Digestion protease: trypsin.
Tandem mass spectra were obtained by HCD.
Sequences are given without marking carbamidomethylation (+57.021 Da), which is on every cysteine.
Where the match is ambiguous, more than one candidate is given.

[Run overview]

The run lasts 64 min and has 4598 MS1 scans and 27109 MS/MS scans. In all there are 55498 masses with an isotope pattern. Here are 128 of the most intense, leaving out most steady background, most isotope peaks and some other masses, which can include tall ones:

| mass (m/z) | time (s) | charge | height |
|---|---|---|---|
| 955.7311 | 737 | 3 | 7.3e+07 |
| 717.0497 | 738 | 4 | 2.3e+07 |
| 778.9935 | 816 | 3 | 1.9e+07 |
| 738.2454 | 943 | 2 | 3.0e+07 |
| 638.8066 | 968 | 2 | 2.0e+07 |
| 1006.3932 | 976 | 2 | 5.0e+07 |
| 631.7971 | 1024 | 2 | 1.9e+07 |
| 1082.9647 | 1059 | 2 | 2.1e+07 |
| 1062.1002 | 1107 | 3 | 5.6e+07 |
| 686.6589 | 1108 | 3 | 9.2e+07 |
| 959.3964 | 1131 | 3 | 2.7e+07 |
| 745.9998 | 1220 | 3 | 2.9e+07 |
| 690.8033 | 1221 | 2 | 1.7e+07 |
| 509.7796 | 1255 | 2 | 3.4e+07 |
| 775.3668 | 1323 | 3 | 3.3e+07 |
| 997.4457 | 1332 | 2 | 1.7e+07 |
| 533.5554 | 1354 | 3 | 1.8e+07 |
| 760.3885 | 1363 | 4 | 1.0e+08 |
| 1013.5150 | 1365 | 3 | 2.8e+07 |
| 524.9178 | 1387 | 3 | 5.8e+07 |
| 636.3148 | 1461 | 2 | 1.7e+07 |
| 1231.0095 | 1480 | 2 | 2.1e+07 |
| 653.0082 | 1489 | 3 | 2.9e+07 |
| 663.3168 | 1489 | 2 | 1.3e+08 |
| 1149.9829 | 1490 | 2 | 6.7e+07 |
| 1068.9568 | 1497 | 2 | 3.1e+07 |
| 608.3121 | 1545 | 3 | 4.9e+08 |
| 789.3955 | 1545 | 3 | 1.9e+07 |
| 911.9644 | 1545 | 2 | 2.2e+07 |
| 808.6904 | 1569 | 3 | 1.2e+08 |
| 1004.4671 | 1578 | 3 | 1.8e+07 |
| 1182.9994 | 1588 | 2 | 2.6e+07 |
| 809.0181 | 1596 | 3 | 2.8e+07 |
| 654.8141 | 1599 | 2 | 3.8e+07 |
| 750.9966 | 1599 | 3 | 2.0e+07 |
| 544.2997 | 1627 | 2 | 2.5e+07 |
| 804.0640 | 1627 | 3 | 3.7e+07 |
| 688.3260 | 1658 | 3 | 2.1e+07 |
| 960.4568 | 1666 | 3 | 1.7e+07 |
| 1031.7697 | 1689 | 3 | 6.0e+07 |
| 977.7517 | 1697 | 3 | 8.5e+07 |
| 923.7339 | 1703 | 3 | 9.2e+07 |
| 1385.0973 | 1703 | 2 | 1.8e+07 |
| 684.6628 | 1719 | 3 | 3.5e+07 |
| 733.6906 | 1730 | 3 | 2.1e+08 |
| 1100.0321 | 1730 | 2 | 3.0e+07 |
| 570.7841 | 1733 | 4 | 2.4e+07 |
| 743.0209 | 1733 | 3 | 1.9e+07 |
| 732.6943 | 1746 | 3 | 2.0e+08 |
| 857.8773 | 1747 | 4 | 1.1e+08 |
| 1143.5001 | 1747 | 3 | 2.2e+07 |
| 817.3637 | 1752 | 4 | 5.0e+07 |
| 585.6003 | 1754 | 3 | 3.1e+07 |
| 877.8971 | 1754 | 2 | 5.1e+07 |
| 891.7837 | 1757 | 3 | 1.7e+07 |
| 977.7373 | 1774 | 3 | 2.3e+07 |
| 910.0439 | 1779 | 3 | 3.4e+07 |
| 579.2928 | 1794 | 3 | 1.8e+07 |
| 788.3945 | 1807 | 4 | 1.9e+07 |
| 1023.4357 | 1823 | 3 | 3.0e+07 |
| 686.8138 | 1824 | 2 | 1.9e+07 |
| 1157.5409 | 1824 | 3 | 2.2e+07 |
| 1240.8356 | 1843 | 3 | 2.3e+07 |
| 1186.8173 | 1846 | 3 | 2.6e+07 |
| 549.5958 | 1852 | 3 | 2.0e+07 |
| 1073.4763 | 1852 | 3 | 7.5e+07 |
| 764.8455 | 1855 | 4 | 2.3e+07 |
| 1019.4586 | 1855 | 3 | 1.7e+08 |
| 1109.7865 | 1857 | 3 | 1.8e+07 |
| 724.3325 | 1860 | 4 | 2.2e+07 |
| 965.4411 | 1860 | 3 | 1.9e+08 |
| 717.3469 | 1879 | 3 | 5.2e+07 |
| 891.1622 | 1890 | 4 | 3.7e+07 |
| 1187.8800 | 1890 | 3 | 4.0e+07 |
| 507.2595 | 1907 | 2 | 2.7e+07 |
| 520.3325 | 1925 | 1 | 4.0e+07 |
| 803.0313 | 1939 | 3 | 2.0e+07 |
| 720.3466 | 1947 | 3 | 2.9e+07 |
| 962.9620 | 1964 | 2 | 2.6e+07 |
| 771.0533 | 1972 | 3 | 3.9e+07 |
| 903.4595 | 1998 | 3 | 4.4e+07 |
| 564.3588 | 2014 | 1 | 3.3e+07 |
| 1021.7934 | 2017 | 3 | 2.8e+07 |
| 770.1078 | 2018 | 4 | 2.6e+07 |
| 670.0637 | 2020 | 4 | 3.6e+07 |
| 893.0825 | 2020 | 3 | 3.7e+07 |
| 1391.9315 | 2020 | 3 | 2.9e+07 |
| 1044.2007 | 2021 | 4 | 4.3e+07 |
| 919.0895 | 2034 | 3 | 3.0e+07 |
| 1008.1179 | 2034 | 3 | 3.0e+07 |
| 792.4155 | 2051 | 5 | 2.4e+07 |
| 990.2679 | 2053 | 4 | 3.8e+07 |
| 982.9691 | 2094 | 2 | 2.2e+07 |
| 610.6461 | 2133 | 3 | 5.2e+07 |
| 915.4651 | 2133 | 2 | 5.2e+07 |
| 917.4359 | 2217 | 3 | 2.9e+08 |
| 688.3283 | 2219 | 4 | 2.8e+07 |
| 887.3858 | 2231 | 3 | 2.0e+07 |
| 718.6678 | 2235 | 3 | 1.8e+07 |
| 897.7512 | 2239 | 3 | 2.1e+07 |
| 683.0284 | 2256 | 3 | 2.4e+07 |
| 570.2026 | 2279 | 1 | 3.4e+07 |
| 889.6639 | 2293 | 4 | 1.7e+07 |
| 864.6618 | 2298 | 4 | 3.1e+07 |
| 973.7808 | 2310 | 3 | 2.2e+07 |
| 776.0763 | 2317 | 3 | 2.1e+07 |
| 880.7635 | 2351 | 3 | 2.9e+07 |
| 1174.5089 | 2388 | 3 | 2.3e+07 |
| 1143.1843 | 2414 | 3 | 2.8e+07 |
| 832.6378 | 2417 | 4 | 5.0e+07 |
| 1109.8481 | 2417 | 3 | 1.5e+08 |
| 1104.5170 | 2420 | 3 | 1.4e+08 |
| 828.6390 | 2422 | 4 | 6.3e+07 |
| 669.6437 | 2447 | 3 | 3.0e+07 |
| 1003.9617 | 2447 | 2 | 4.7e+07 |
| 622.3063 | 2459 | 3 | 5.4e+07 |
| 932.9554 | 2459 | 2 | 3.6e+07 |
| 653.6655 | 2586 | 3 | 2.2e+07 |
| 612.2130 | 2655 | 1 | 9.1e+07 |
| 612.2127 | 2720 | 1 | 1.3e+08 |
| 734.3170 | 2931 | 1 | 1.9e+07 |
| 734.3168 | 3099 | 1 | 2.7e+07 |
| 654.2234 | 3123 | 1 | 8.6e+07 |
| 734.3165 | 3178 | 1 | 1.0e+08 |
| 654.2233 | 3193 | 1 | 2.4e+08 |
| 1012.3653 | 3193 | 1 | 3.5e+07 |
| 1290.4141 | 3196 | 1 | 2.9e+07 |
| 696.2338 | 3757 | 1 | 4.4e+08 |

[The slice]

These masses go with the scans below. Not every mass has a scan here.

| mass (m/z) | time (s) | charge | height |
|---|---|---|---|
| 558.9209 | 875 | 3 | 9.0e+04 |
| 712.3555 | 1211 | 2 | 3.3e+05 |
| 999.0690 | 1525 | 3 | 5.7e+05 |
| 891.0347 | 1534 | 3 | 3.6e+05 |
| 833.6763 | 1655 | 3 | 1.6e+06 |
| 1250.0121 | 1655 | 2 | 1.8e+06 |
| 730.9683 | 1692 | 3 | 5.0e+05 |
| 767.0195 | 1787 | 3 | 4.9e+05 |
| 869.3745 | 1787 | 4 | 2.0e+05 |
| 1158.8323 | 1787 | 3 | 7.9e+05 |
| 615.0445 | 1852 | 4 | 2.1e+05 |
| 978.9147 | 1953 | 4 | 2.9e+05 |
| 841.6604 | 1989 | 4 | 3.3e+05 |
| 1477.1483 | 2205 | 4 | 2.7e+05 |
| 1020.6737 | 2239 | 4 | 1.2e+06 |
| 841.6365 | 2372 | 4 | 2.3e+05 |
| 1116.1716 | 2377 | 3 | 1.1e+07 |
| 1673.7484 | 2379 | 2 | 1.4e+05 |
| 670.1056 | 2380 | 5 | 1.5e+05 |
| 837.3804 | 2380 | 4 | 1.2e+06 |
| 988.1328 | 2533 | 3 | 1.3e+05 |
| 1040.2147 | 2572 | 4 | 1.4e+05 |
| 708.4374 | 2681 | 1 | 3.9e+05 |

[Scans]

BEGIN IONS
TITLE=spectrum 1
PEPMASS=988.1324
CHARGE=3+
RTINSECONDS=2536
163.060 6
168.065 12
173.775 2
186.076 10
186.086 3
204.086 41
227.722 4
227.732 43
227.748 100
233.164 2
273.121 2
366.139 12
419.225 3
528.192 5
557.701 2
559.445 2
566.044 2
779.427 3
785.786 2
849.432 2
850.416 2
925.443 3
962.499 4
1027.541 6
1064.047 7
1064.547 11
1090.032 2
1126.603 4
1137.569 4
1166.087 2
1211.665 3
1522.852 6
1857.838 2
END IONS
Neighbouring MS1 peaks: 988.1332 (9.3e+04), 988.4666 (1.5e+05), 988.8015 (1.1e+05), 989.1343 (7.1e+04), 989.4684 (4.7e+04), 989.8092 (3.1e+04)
Leading candidate: NASEPTLAITFGEGYLLK, glycosylated (about 1038 Da of glycan, composition uncertain)
Estimated confidence: 0.90
Assignments: HexNAc-2H2O oxonium = 168.065, HexNAc-H2O oxonium = 186.076, b2 = 186.086, HexNAc oxonium = 204.086, b3 = 273.121, HexHexNAc oxonium = 366.139, internal ITFG = 419.225, Hex2HexNAc oxonium = 528.192, y7 = 779.427, Y0^2+ = 962.499, y9 = 1027.541, Y1^2+ = 1064.047, Y1^2+ M+1 = 1064.547, y11 = 1211.665, y14 = 1522.852

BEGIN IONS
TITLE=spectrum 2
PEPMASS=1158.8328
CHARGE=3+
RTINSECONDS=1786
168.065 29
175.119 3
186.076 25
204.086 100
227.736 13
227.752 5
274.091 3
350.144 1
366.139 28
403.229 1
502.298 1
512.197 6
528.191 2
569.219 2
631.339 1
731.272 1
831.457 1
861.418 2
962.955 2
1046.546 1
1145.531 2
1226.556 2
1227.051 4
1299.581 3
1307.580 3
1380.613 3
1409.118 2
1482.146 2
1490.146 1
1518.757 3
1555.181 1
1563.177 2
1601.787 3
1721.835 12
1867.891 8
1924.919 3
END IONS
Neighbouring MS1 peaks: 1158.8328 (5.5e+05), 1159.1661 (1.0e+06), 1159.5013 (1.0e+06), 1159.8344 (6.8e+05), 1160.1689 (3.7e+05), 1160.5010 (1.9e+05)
Leading candidate: VQNMSQSIEVLDR with an N-glycan of about 1956 Da, composition not settled
Estimated confidence: 0.90
Assignments: HexNAc-2H2O oxonium = 168.065, y1 = 175.119, HexNAc-H2O oxonium = 186.076, HexNAc oxonium = 204.086, HexHexNAc oxonium = 366.139, y3 = 403.229, y4 = 502.298, HexHexNAcFuc oxonium = 512.197, Hex2HexNAc oxonium = 528.191, y5 = 631.339, y7 = 831.457, Y1^2+ = 861.418, Y2^2+ = 962.955, y9 = 1046.546, Y0 = 1518.757, Y1 = 1721.835, Y1+Fuc = 1867.891, Y2 = 1924.919

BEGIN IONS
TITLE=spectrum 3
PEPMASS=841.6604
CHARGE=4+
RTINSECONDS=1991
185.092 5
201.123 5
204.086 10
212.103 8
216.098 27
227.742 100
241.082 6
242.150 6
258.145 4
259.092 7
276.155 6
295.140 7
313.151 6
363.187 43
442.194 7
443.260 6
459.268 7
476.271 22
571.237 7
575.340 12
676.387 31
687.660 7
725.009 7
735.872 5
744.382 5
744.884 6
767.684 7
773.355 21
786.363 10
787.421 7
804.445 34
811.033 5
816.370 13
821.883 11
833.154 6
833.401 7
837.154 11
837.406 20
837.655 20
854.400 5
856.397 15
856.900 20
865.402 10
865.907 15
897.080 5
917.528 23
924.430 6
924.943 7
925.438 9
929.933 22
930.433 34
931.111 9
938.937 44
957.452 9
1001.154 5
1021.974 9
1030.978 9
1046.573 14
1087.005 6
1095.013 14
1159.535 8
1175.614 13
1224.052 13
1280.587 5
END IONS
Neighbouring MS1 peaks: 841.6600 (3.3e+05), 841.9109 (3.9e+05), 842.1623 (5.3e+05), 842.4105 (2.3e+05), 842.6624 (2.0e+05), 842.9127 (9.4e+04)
Leading candidate: SQVEQLNHQNHQQASFPSQEELQTVISEK
Estimated confidence: 0.99
Assignments: internal PS = 185.092, internal TV = 201.123, b2 = 216.098, internal EE-18 = 241.082, internal QL = 242.150, y2-18 = 258.145, internal EE = 259.092, y2 = 276.155, internal PSQ-18 = 295.140, internal PSQ = 313.151, y3 = 363.187, internal PSQE = 442.194, y8^2+ = 459.268, y4 = 476.271, internal PSQEE = 571.237, y5 = 575.340, y6 = 676.387, b18^3+ = 687.660, y13-17^2+ = 735.872, y13^2+ = 744.382, y13^2+ M+1 = 744.884, b20^3+ = 773.355, b13^2+ = 786.363, y7-17 = 787.421, y7 = 804.445, b21^3+ = 816.370, b14^2+ = 821.883, prec-18^4+ = 837.154, prec-17^4+ = 837.406, prec-17^4+ M+1 = 837.655, b15-18^2+ = 856.397, b15-18^2+ M+1 = 856.900, b15^2+ = 865.402, b15^2+ M+1 = 865.907, y8 = 917.528, b16-18^2+ = 929.933, b24^3+ = 930.433, b16^2+ = 938.937, b26^3+ = 1001.154, b18-18^2+ = 1021.974, b18^2+ = 1030.978, y9 = 1046.573, b19^2+ = 1095.013, b20^2+ = 1159.535, y10 = 1175.614, b21^2+ = 1224.052, b22^2+ = 1280.587

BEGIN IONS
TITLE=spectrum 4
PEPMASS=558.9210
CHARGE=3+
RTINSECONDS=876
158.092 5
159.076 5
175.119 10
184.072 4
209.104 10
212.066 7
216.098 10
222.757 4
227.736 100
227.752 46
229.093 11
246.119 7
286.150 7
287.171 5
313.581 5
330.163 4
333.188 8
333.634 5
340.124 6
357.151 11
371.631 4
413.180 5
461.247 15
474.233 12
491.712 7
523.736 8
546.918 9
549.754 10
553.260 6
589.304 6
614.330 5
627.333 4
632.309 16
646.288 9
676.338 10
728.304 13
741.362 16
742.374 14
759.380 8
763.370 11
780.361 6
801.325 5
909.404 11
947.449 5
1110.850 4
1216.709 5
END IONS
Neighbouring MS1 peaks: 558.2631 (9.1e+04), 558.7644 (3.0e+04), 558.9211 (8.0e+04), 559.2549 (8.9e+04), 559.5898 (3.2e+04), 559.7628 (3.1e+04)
Leading candidate: VTCHTEPSSSQQSAR
Estimated confidence: 0.99
Assignments: y1-17 = 158.092, y1 = 175.119, y5-18^2+ = 286.150, y6-17^2+ = 330.163, y3 = 333.188, b7^2+ = 413.180, y4 = 461.247, y9^2+ = 474.233, y5 = 589.304, y6 = 676.338, b6 = 728.304, y7 = 763.370, y9 = 947.449

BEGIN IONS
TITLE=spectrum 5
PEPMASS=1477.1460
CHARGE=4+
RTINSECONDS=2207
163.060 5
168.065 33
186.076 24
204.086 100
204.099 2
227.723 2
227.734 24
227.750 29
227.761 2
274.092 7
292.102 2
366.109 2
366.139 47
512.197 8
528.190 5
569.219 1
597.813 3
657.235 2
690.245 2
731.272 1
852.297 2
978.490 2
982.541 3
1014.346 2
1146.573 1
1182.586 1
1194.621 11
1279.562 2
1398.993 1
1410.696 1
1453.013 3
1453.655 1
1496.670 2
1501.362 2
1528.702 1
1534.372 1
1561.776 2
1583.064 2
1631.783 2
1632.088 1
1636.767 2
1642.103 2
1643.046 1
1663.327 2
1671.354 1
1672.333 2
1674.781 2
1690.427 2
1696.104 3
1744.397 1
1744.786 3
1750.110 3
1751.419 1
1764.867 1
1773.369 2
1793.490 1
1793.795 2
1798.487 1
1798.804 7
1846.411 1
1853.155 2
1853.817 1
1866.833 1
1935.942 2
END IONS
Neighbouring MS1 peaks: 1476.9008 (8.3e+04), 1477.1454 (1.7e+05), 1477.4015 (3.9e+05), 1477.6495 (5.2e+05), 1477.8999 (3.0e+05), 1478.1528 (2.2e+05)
Leading candidate: unidentified

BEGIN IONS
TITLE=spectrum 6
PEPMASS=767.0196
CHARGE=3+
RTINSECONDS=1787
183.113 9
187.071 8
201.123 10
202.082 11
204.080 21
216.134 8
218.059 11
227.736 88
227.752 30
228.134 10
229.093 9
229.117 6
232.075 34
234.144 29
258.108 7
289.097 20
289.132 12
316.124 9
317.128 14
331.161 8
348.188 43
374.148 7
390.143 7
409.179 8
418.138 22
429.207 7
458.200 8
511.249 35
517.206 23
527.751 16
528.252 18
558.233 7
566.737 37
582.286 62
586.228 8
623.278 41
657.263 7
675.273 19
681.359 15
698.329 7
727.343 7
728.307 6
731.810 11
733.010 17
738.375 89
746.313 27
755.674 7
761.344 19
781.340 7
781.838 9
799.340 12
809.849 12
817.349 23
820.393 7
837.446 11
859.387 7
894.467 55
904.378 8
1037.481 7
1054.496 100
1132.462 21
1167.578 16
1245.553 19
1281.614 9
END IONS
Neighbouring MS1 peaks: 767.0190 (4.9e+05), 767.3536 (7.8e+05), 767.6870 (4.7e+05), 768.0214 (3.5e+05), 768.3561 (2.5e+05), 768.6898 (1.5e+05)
Leading candidate: CAGEVSAAASNNICGVGVAYNSK
Estimated confidence: 0.99
Assignments: internal GE = 187.071, internal EV-28 = 201.123, internal SN = 202.082, a2 = 204.080, y2-18 = 216.134, internal CG = 218.059, internal NI = 228.134, internal NN = 229.093, internal EV = 229.117, b2 = 232.075, y2 = 234.144, internal AGE = 258.108, b3 = 289.097, internal SNN = 316.124, internal CGV = 317.128, y3-17 = 331.161, y3 = 348.188, internal CGVG = 374.148, a4 = 390.143, b4 = 418.138, internal SNNI = 429.207, y4 = 511.249, b5 = 517.206, y10^2+ = 527.751, y10^2+ M+1 = 528.252, y5 = 582.286, b6-18 = 586.228, b7-18 = 657.263, b7 = 675.273, y6 = 681.359, y13^2+ = 698.329, b8-18 = 728.307, y7 = 738.375, b8 = 746.313, prec-17^3+ = 761.344, b9-18 = 799.340, b9 = 817.349, y8 = 837.446, y9 = 894.467, b10 = 904.378, y10-17 = 1037.481, y10 = 1054.496, b12 = 1132.462, y11 = 1167.578, b13 = 1245.553, y12 = 1281.614

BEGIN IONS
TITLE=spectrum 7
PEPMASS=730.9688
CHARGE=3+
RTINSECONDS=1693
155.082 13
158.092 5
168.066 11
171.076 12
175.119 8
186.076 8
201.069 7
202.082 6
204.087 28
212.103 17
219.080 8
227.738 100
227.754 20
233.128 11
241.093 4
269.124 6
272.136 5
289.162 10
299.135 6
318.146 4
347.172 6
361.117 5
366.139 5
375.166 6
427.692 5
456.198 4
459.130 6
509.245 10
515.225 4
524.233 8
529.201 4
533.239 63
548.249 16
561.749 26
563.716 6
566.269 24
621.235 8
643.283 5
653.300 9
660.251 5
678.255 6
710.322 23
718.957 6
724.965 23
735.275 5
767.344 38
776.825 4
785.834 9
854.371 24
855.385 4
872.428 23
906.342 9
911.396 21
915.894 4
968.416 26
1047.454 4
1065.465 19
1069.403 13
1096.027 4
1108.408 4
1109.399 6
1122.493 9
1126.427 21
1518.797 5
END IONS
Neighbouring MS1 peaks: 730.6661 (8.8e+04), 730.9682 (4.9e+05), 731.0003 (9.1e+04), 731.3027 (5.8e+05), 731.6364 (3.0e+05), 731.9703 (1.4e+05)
Leading candidate: no reliable match

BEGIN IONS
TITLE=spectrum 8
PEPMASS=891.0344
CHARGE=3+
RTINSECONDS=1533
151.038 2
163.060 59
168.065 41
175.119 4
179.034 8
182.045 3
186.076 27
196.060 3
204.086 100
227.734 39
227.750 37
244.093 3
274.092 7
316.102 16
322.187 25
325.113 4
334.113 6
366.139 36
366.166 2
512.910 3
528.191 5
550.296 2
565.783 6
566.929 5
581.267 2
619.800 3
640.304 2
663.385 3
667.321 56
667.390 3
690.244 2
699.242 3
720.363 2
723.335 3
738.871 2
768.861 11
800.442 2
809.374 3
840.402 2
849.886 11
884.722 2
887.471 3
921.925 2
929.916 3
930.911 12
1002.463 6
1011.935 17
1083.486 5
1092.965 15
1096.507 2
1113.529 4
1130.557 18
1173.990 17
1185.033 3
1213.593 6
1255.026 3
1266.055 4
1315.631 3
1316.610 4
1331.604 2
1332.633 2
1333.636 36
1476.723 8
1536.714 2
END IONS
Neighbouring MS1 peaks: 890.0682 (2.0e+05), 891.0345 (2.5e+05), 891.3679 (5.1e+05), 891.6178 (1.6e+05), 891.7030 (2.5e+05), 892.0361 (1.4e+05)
Leading candidate: N[+1540.5285]ESHLIDFR
Estimated confidence: 0.90
Assignments: HexNAc-2H2O oxonium = 168.065, y1 = 175.119, HexNAc-H2O oxonium = 186.076, HexNAc oxonium = 204.086, b2 = 244.093, y2 = 322.187, HexHexNAc oxonium = 366.139, Y2^3+ = 512.910, Hex2HexNAc oxonium = 528.191, y4 = 550.296, Y0^2+ = 565.783, Y3^3+ = 566.929, b5 = 581.267, y5 = 663.385, Y1^2+ = 667.321, Y2^2+ = 768.861, y6 = 800.442, b7 = 809.374, Y3^2+ = 849.886, y7 = 887.471, Y4^2+ = 930.911, Y5^2+ = 1011.935, Y0 = 1130.557, Y1 = 1333.636, Y2 = 1536.714

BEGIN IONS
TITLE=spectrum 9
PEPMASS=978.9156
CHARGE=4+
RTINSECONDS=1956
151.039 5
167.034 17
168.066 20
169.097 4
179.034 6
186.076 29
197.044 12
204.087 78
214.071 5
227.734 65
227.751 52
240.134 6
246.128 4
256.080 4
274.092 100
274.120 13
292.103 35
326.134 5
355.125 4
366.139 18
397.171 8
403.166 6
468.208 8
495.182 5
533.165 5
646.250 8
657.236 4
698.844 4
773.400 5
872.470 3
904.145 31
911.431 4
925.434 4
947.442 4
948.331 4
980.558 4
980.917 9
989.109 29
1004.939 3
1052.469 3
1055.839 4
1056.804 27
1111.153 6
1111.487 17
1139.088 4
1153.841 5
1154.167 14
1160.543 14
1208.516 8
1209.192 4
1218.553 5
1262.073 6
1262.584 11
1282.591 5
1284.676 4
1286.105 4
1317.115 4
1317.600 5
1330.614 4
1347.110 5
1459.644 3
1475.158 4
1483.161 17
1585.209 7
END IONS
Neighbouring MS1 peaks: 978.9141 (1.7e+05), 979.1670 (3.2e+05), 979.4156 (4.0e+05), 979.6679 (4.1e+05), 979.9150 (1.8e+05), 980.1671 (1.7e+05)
Leading candidate: none found

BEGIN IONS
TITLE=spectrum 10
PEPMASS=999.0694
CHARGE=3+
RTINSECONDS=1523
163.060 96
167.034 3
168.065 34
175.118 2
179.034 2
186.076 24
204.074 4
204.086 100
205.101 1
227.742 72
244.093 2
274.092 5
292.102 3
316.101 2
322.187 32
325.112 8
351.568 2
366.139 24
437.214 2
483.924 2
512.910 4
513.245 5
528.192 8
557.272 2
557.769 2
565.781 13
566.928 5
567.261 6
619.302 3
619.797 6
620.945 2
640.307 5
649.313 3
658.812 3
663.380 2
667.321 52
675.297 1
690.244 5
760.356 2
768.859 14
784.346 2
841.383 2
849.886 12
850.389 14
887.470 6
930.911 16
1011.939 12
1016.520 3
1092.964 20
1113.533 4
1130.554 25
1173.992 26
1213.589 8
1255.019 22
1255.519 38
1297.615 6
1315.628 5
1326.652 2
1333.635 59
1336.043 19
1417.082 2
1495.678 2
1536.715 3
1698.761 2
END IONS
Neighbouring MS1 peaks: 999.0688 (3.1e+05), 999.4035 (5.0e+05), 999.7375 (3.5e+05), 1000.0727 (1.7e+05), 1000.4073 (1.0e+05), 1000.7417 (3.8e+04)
Leading candidate: NESHLIDFR carrying about 1865 Da of N-glycan of unsettled composition
Estimated confidence: 0.90
Assignments: HexNAc-2H2O oxonium = 168.065, y1 = 175.118, HexNAc-H2O oxonium = 186.076, HexNAc oxonium = 204.086, b2 = 244.093, y2 = 322.187, HexHexNAc oxonium = 366.139, y3 = 437.214, Y2^3+ = 512.910, Y2^3+ M+1 = 513.245, Hex2HexNAc oxonium = 528.192, Y0^2+ = 565.781, Y3^3+ = 566.928, Y3^3+ M+1 = 567.261, Y4^3+ = 620.945, y5 = 663.380, Y1^2+ = 667.321, Y2^2+ = 768.859, Y3^2+ = 849.886, Y3^2+ M+1 = 850.389, y7 = 887.470, Y4^2+ = 930.911, Y5^2+ = 1011.939, y8 = 1016.520, Y0 = 1130.554, Y1 = 1333.635, Y2 = 1536.715, Y3 = 1698.761

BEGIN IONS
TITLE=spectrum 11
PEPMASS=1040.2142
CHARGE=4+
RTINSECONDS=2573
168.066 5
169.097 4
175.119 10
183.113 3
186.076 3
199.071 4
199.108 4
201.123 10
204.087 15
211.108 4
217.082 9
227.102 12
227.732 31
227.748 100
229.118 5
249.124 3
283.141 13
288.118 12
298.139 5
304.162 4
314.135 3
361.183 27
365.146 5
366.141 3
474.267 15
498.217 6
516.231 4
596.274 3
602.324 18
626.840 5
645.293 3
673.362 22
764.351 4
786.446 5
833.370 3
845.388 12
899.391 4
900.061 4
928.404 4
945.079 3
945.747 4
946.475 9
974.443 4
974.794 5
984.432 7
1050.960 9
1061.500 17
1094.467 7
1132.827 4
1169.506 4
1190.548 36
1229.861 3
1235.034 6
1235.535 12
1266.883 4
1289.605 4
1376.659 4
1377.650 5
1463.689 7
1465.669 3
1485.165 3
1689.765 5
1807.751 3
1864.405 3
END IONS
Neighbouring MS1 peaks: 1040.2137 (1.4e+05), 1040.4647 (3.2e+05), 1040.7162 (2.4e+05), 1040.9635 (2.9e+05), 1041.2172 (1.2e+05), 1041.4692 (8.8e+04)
Leading candidate: EVSEAFTSTGFDCHTSPVFSPANPESSVEDCLAQLGER
Estimated confidence: 0.90
Assignments: internal PA = 169.097, y1 = 175.119, internal SE-18 = 199.071, internal PE-28 = 199.108, a2 = 201.123, b2-18 = 211.108, internal SE = 217.082, internal PE = 227.102, b2 = 229.118, internal FT = 249.124, internal PAN = 283.141, internal SEA = 288.118, b3-18 = 298.139, y2 = 304.162, internal PES = 314.135, y3 = 361.183, y4 = 474.267, b5-18 = 498.217, b5 = 516.231, y5 = 602.324, b6-18 = 645.293, y6 = 673.362, b7 = 764.351, y7 = 786.446, b8-18 = 833.370, y15^2+ = 845.388, y8 = 946.475, y9 = 1061.500, y10 = 1190.548, b23^2+ = 1235.034, b23^2+ M+1 = 1235.535, y11 = 1289.605, y12 = 1376.659, y13 = 1463.689, y15 = 1689.765

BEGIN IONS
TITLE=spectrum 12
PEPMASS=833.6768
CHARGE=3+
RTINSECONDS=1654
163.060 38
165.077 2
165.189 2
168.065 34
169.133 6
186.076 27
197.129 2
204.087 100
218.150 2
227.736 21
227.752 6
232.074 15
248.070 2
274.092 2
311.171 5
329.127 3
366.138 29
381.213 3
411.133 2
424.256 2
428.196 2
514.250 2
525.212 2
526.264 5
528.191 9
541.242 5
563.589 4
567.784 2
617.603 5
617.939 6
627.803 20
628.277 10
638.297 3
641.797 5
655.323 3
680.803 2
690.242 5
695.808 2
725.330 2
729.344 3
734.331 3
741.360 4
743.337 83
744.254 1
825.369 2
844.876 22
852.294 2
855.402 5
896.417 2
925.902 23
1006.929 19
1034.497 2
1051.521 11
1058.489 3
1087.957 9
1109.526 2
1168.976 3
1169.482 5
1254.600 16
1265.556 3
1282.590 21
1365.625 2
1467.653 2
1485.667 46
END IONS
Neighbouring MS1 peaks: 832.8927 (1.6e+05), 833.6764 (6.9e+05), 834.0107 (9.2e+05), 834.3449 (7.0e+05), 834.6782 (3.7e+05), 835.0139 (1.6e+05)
Leading candidate: CAPVN[+1216.4229]ISCYAK
Estimated confidence: 0.90
Assignments: HexNAc-2H2O oxonium = 168.065, internal PV-28 = 169.133, HexNAc-H2O oxonium = 186.076, internal PV = 197.129, HexNAc oxonium = 204.087, y2 = 218.150, b2 = 232.074, internal SC = 248.070, internal PVN = 311.171, b3 = 329.127, HexHexNAc oxonium = 366.138, y3 = 381.213, internal SCY = 411.133, internal PVNI = 424.256, b4 = 428.196, b5-17 = 525.212, y9^2+ = 526.264, Hex2HexNAc oxonium = 528.191, y4 = 541.242, Y2^3+ = 563.589, Y3^3+ = 617.603, Y3^3+ M+1 = 617.939, y5 = 628.277, b6-17 = 638.297, Y0^2+ = 641.797, b6 = 655.323, b7-17 = 725.330, y6 = 741.360, Y1^2+ = 743.337, Y2^2+ = 844.876, y7 = 855.402, Y3^2+ = 925.902, Y4^2+ = 1006.929, y9-17 = 1034.497, y9 = 1051.521, Y5^2+ = 1087.957, Y0 = 1282.590, Y1 = 1485.667

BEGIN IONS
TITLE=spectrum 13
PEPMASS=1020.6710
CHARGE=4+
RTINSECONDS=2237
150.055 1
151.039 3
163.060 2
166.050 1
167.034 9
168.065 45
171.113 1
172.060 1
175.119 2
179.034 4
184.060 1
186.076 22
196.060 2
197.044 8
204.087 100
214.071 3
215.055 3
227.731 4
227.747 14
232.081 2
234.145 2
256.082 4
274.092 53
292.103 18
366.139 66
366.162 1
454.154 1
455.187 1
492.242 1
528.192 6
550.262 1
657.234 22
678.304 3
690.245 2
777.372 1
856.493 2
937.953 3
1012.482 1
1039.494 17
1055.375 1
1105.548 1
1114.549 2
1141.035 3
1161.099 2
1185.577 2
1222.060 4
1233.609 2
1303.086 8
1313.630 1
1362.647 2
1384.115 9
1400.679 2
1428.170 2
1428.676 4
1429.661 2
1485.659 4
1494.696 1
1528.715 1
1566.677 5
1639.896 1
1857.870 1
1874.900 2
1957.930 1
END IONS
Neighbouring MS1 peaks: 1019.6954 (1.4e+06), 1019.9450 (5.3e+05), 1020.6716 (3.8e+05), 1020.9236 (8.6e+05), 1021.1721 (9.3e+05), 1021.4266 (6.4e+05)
Leading candidate: not identified

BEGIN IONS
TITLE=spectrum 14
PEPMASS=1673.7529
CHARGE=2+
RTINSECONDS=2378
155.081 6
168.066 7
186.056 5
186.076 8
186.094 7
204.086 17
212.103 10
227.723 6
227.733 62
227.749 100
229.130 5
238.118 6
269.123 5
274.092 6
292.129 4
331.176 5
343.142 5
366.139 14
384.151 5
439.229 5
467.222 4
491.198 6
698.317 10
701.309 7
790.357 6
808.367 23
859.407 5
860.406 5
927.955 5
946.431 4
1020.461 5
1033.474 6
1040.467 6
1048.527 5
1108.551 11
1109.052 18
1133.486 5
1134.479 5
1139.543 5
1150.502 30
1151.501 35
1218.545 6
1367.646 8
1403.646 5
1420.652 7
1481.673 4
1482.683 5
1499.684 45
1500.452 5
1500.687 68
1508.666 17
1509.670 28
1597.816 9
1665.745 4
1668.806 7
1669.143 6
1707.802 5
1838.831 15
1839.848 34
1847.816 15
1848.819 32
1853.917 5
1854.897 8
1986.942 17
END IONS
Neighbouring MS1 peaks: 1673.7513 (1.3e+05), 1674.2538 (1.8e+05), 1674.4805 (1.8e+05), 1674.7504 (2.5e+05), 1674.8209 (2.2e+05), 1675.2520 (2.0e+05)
Leading candidate: LYQSAGGMPGGMPGGFPGGGAPPSGGASSGPTIEEVD
Estimated confidence: 0.90
Assignments: internal PGG = 212.103, internal PGGG = 269.123, internal GGMP = 343.142, internal PPSGGA = 467.222, y4 = 491.198, b8-18 = 790.357, b8 = 808.367, y8 = 859.407, y9 = 946.431, y10 = 1033.474, b12 = 1150.502, b12 M+1 = 1151.501, y13 = 1218.545, y16-18 = 1481.673, y16-18 M+1 = 1482.683, y16 = 1499.684, y16 M+1 = 1500.687, b16 = 1508.666, b16 M+1 = 1509.670, y21 = 1838.831, b21 = 1847.816, b21 M+1 = 1848.819

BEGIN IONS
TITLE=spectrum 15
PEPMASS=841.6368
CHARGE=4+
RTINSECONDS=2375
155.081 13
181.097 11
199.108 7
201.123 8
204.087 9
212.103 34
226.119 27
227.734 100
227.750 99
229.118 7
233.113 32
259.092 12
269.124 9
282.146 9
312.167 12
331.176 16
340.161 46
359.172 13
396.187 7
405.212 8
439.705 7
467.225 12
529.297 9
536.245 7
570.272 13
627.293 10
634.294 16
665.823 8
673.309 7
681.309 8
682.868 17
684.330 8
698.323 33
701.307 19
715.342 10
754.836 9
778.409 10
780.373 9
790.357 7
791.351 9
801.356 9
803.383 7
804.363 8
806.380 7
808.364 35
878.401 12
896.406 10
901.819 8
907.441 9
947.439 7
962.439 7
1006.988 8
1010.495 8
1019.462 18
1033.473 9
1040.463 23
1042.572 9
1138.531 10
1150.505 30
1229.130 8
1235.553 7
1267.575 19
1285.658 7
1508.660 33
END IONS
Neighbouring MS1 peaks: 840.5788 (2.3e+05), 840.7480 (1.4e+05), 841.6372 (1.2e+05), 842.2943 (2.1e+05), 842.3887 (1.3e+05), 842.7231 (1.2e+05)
Leading candidate: LYQSAGGMPGGMPGGFP[+15.9949]GGGAPPSGGASSGPTIEEVD via the M+1 peak
Estimated confidence: 0.50
Assignments: y2 = 233.113, b3 = 405.212, a8 = 780.373, b8-18 = 790.357, b8 = 808.364, b10 = 962.439, b11 = 1019.462, y10 = 1033.473, b12 = 1150.505, b16 = 1508.660

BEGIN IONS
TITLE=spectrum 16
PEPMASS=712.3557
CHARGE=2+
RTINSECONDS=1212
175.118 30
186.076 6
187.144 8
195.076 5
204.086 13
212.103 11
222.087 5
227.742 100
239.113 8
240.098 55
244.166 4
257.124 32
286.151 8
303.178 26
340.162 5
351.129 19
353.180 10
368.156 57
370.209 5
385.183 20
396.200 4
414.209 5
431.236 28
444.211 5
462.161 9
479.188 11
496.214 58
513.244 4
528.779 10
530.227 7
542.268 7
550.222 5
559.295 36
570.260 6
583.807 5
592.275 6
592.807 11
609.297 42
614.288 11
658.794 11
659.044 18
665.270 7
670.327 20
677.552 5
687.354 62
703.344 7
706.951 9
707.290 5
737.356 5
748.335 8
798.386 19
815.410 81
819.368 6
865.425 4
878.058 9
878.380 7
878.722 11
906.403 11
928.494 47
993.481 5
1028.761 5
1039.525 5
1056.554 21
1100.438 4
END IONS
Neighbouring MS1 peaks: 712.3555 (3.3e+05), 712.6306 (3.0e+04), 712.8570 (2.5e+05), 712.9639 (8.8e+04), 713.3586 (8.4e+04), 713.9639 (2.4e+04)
Leading candidate: [-17.0265]-QQQQLQQQQQR
Estimated confidence: 0.99
Assignments: y1 = 175.118, a2 = 212.103, b2-18 = 222.087, b2 = 240.098, internal QQ = 257.124, y2-17 = 286.151, y2 = 303.178, a3 = 340.162, b3-17 = 351.129, b3 = 368.156, internal QQL = 370.209, internal QQQ = 385.183, y3-17 = 414.209, y3 = 431.236, b4-17 = 479.188, b4 = 496.214, internal QQQQ = 513.244, y8^2+ = 528.779, y4-17 = 542.268, y4 = 559.295, b5-17 = 592.275, y9^2+ = 592.807, b5 = 609.297, y5-17 = 670.327, y5 = 687.354, prec-18^2+ = 703.344, b6 = 737.356, y6-17 = 798.386, y6 = 815.410, y7 = 928.494, b8 = 993.481, y8-17 = 1039.525, y8 = 1056.554

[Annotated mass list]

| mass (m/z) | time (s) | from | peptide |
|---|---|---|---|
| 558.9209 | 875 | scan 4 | VTCHTEPSSSQQSAR |
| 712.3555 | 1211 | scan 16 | [-17.0265]-QQQQLQQQQQR |
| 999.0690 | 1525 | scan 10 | NESHLIDFR plus an N-glycan near 1865 Da; its composition is open |
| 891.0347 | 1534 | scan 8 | N[+1540.5285]ESHLIDFR |
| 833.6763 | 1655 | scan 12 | CAPVN[+1216.4229]ISCYAK |
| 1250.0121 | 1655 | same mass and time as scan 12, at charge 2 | CAPVN[+1216.4229]ISCYAK |
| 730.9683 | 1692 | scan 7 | unassigned |
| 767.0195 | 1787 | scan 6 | CAGEVSAAASNNICGVGVAYNSK |
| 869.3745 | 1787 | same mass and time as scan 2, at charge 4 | VQNMSQSIEVLDR, glycosylated (about 1956 Da of glycan, composition uncertain) |
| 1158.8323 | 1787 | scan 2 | VQNMSQSIEVLDR plus an N-glycan near 1956 Da; its composition is open |
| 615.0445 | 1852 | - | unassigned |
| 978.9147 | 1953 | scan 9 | unassigned |
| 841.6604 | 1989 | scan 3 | SQVEQLNHQNHQQASFPSQEELQTVISEK |
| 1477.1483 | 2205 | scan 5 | unassigned |
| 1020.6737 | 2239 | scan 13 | unassigned |
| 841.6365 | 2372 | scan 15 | LYQSAGGMPGGMPGGFP[+15.9949]GGGAPPSGGASSGPTIEEVD via the M+1 peak (uncertain) |
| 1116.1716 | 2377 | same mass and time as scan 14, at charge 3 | LYQSAGGMPGGMPGGFPGGGAPPSGGASSGPTIEEVD |
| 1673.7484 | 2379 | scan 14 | LYQSAGGMPGGMPGGFPGGGAPPSGGASSGPTIEEVD |
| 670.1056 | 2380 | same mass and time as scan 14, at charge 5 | LYQSAGGMPGGMPGGFPGGGAPPSGGASSGPTIEEVD |
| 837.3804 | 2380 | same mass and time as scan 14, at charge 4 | LYQSAGGMPGGMPGGFPGGGAPPSGGASSGPTIEEVD |
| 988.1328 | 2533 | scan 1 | NASEPTLAITFGEGYLLK plus an N-glycan near 1038 Da; its composition is open |
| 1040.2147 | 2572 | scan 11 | EVSEAFTSTGFDCHTSPVFSPANPESSVEDCLAQLGER |
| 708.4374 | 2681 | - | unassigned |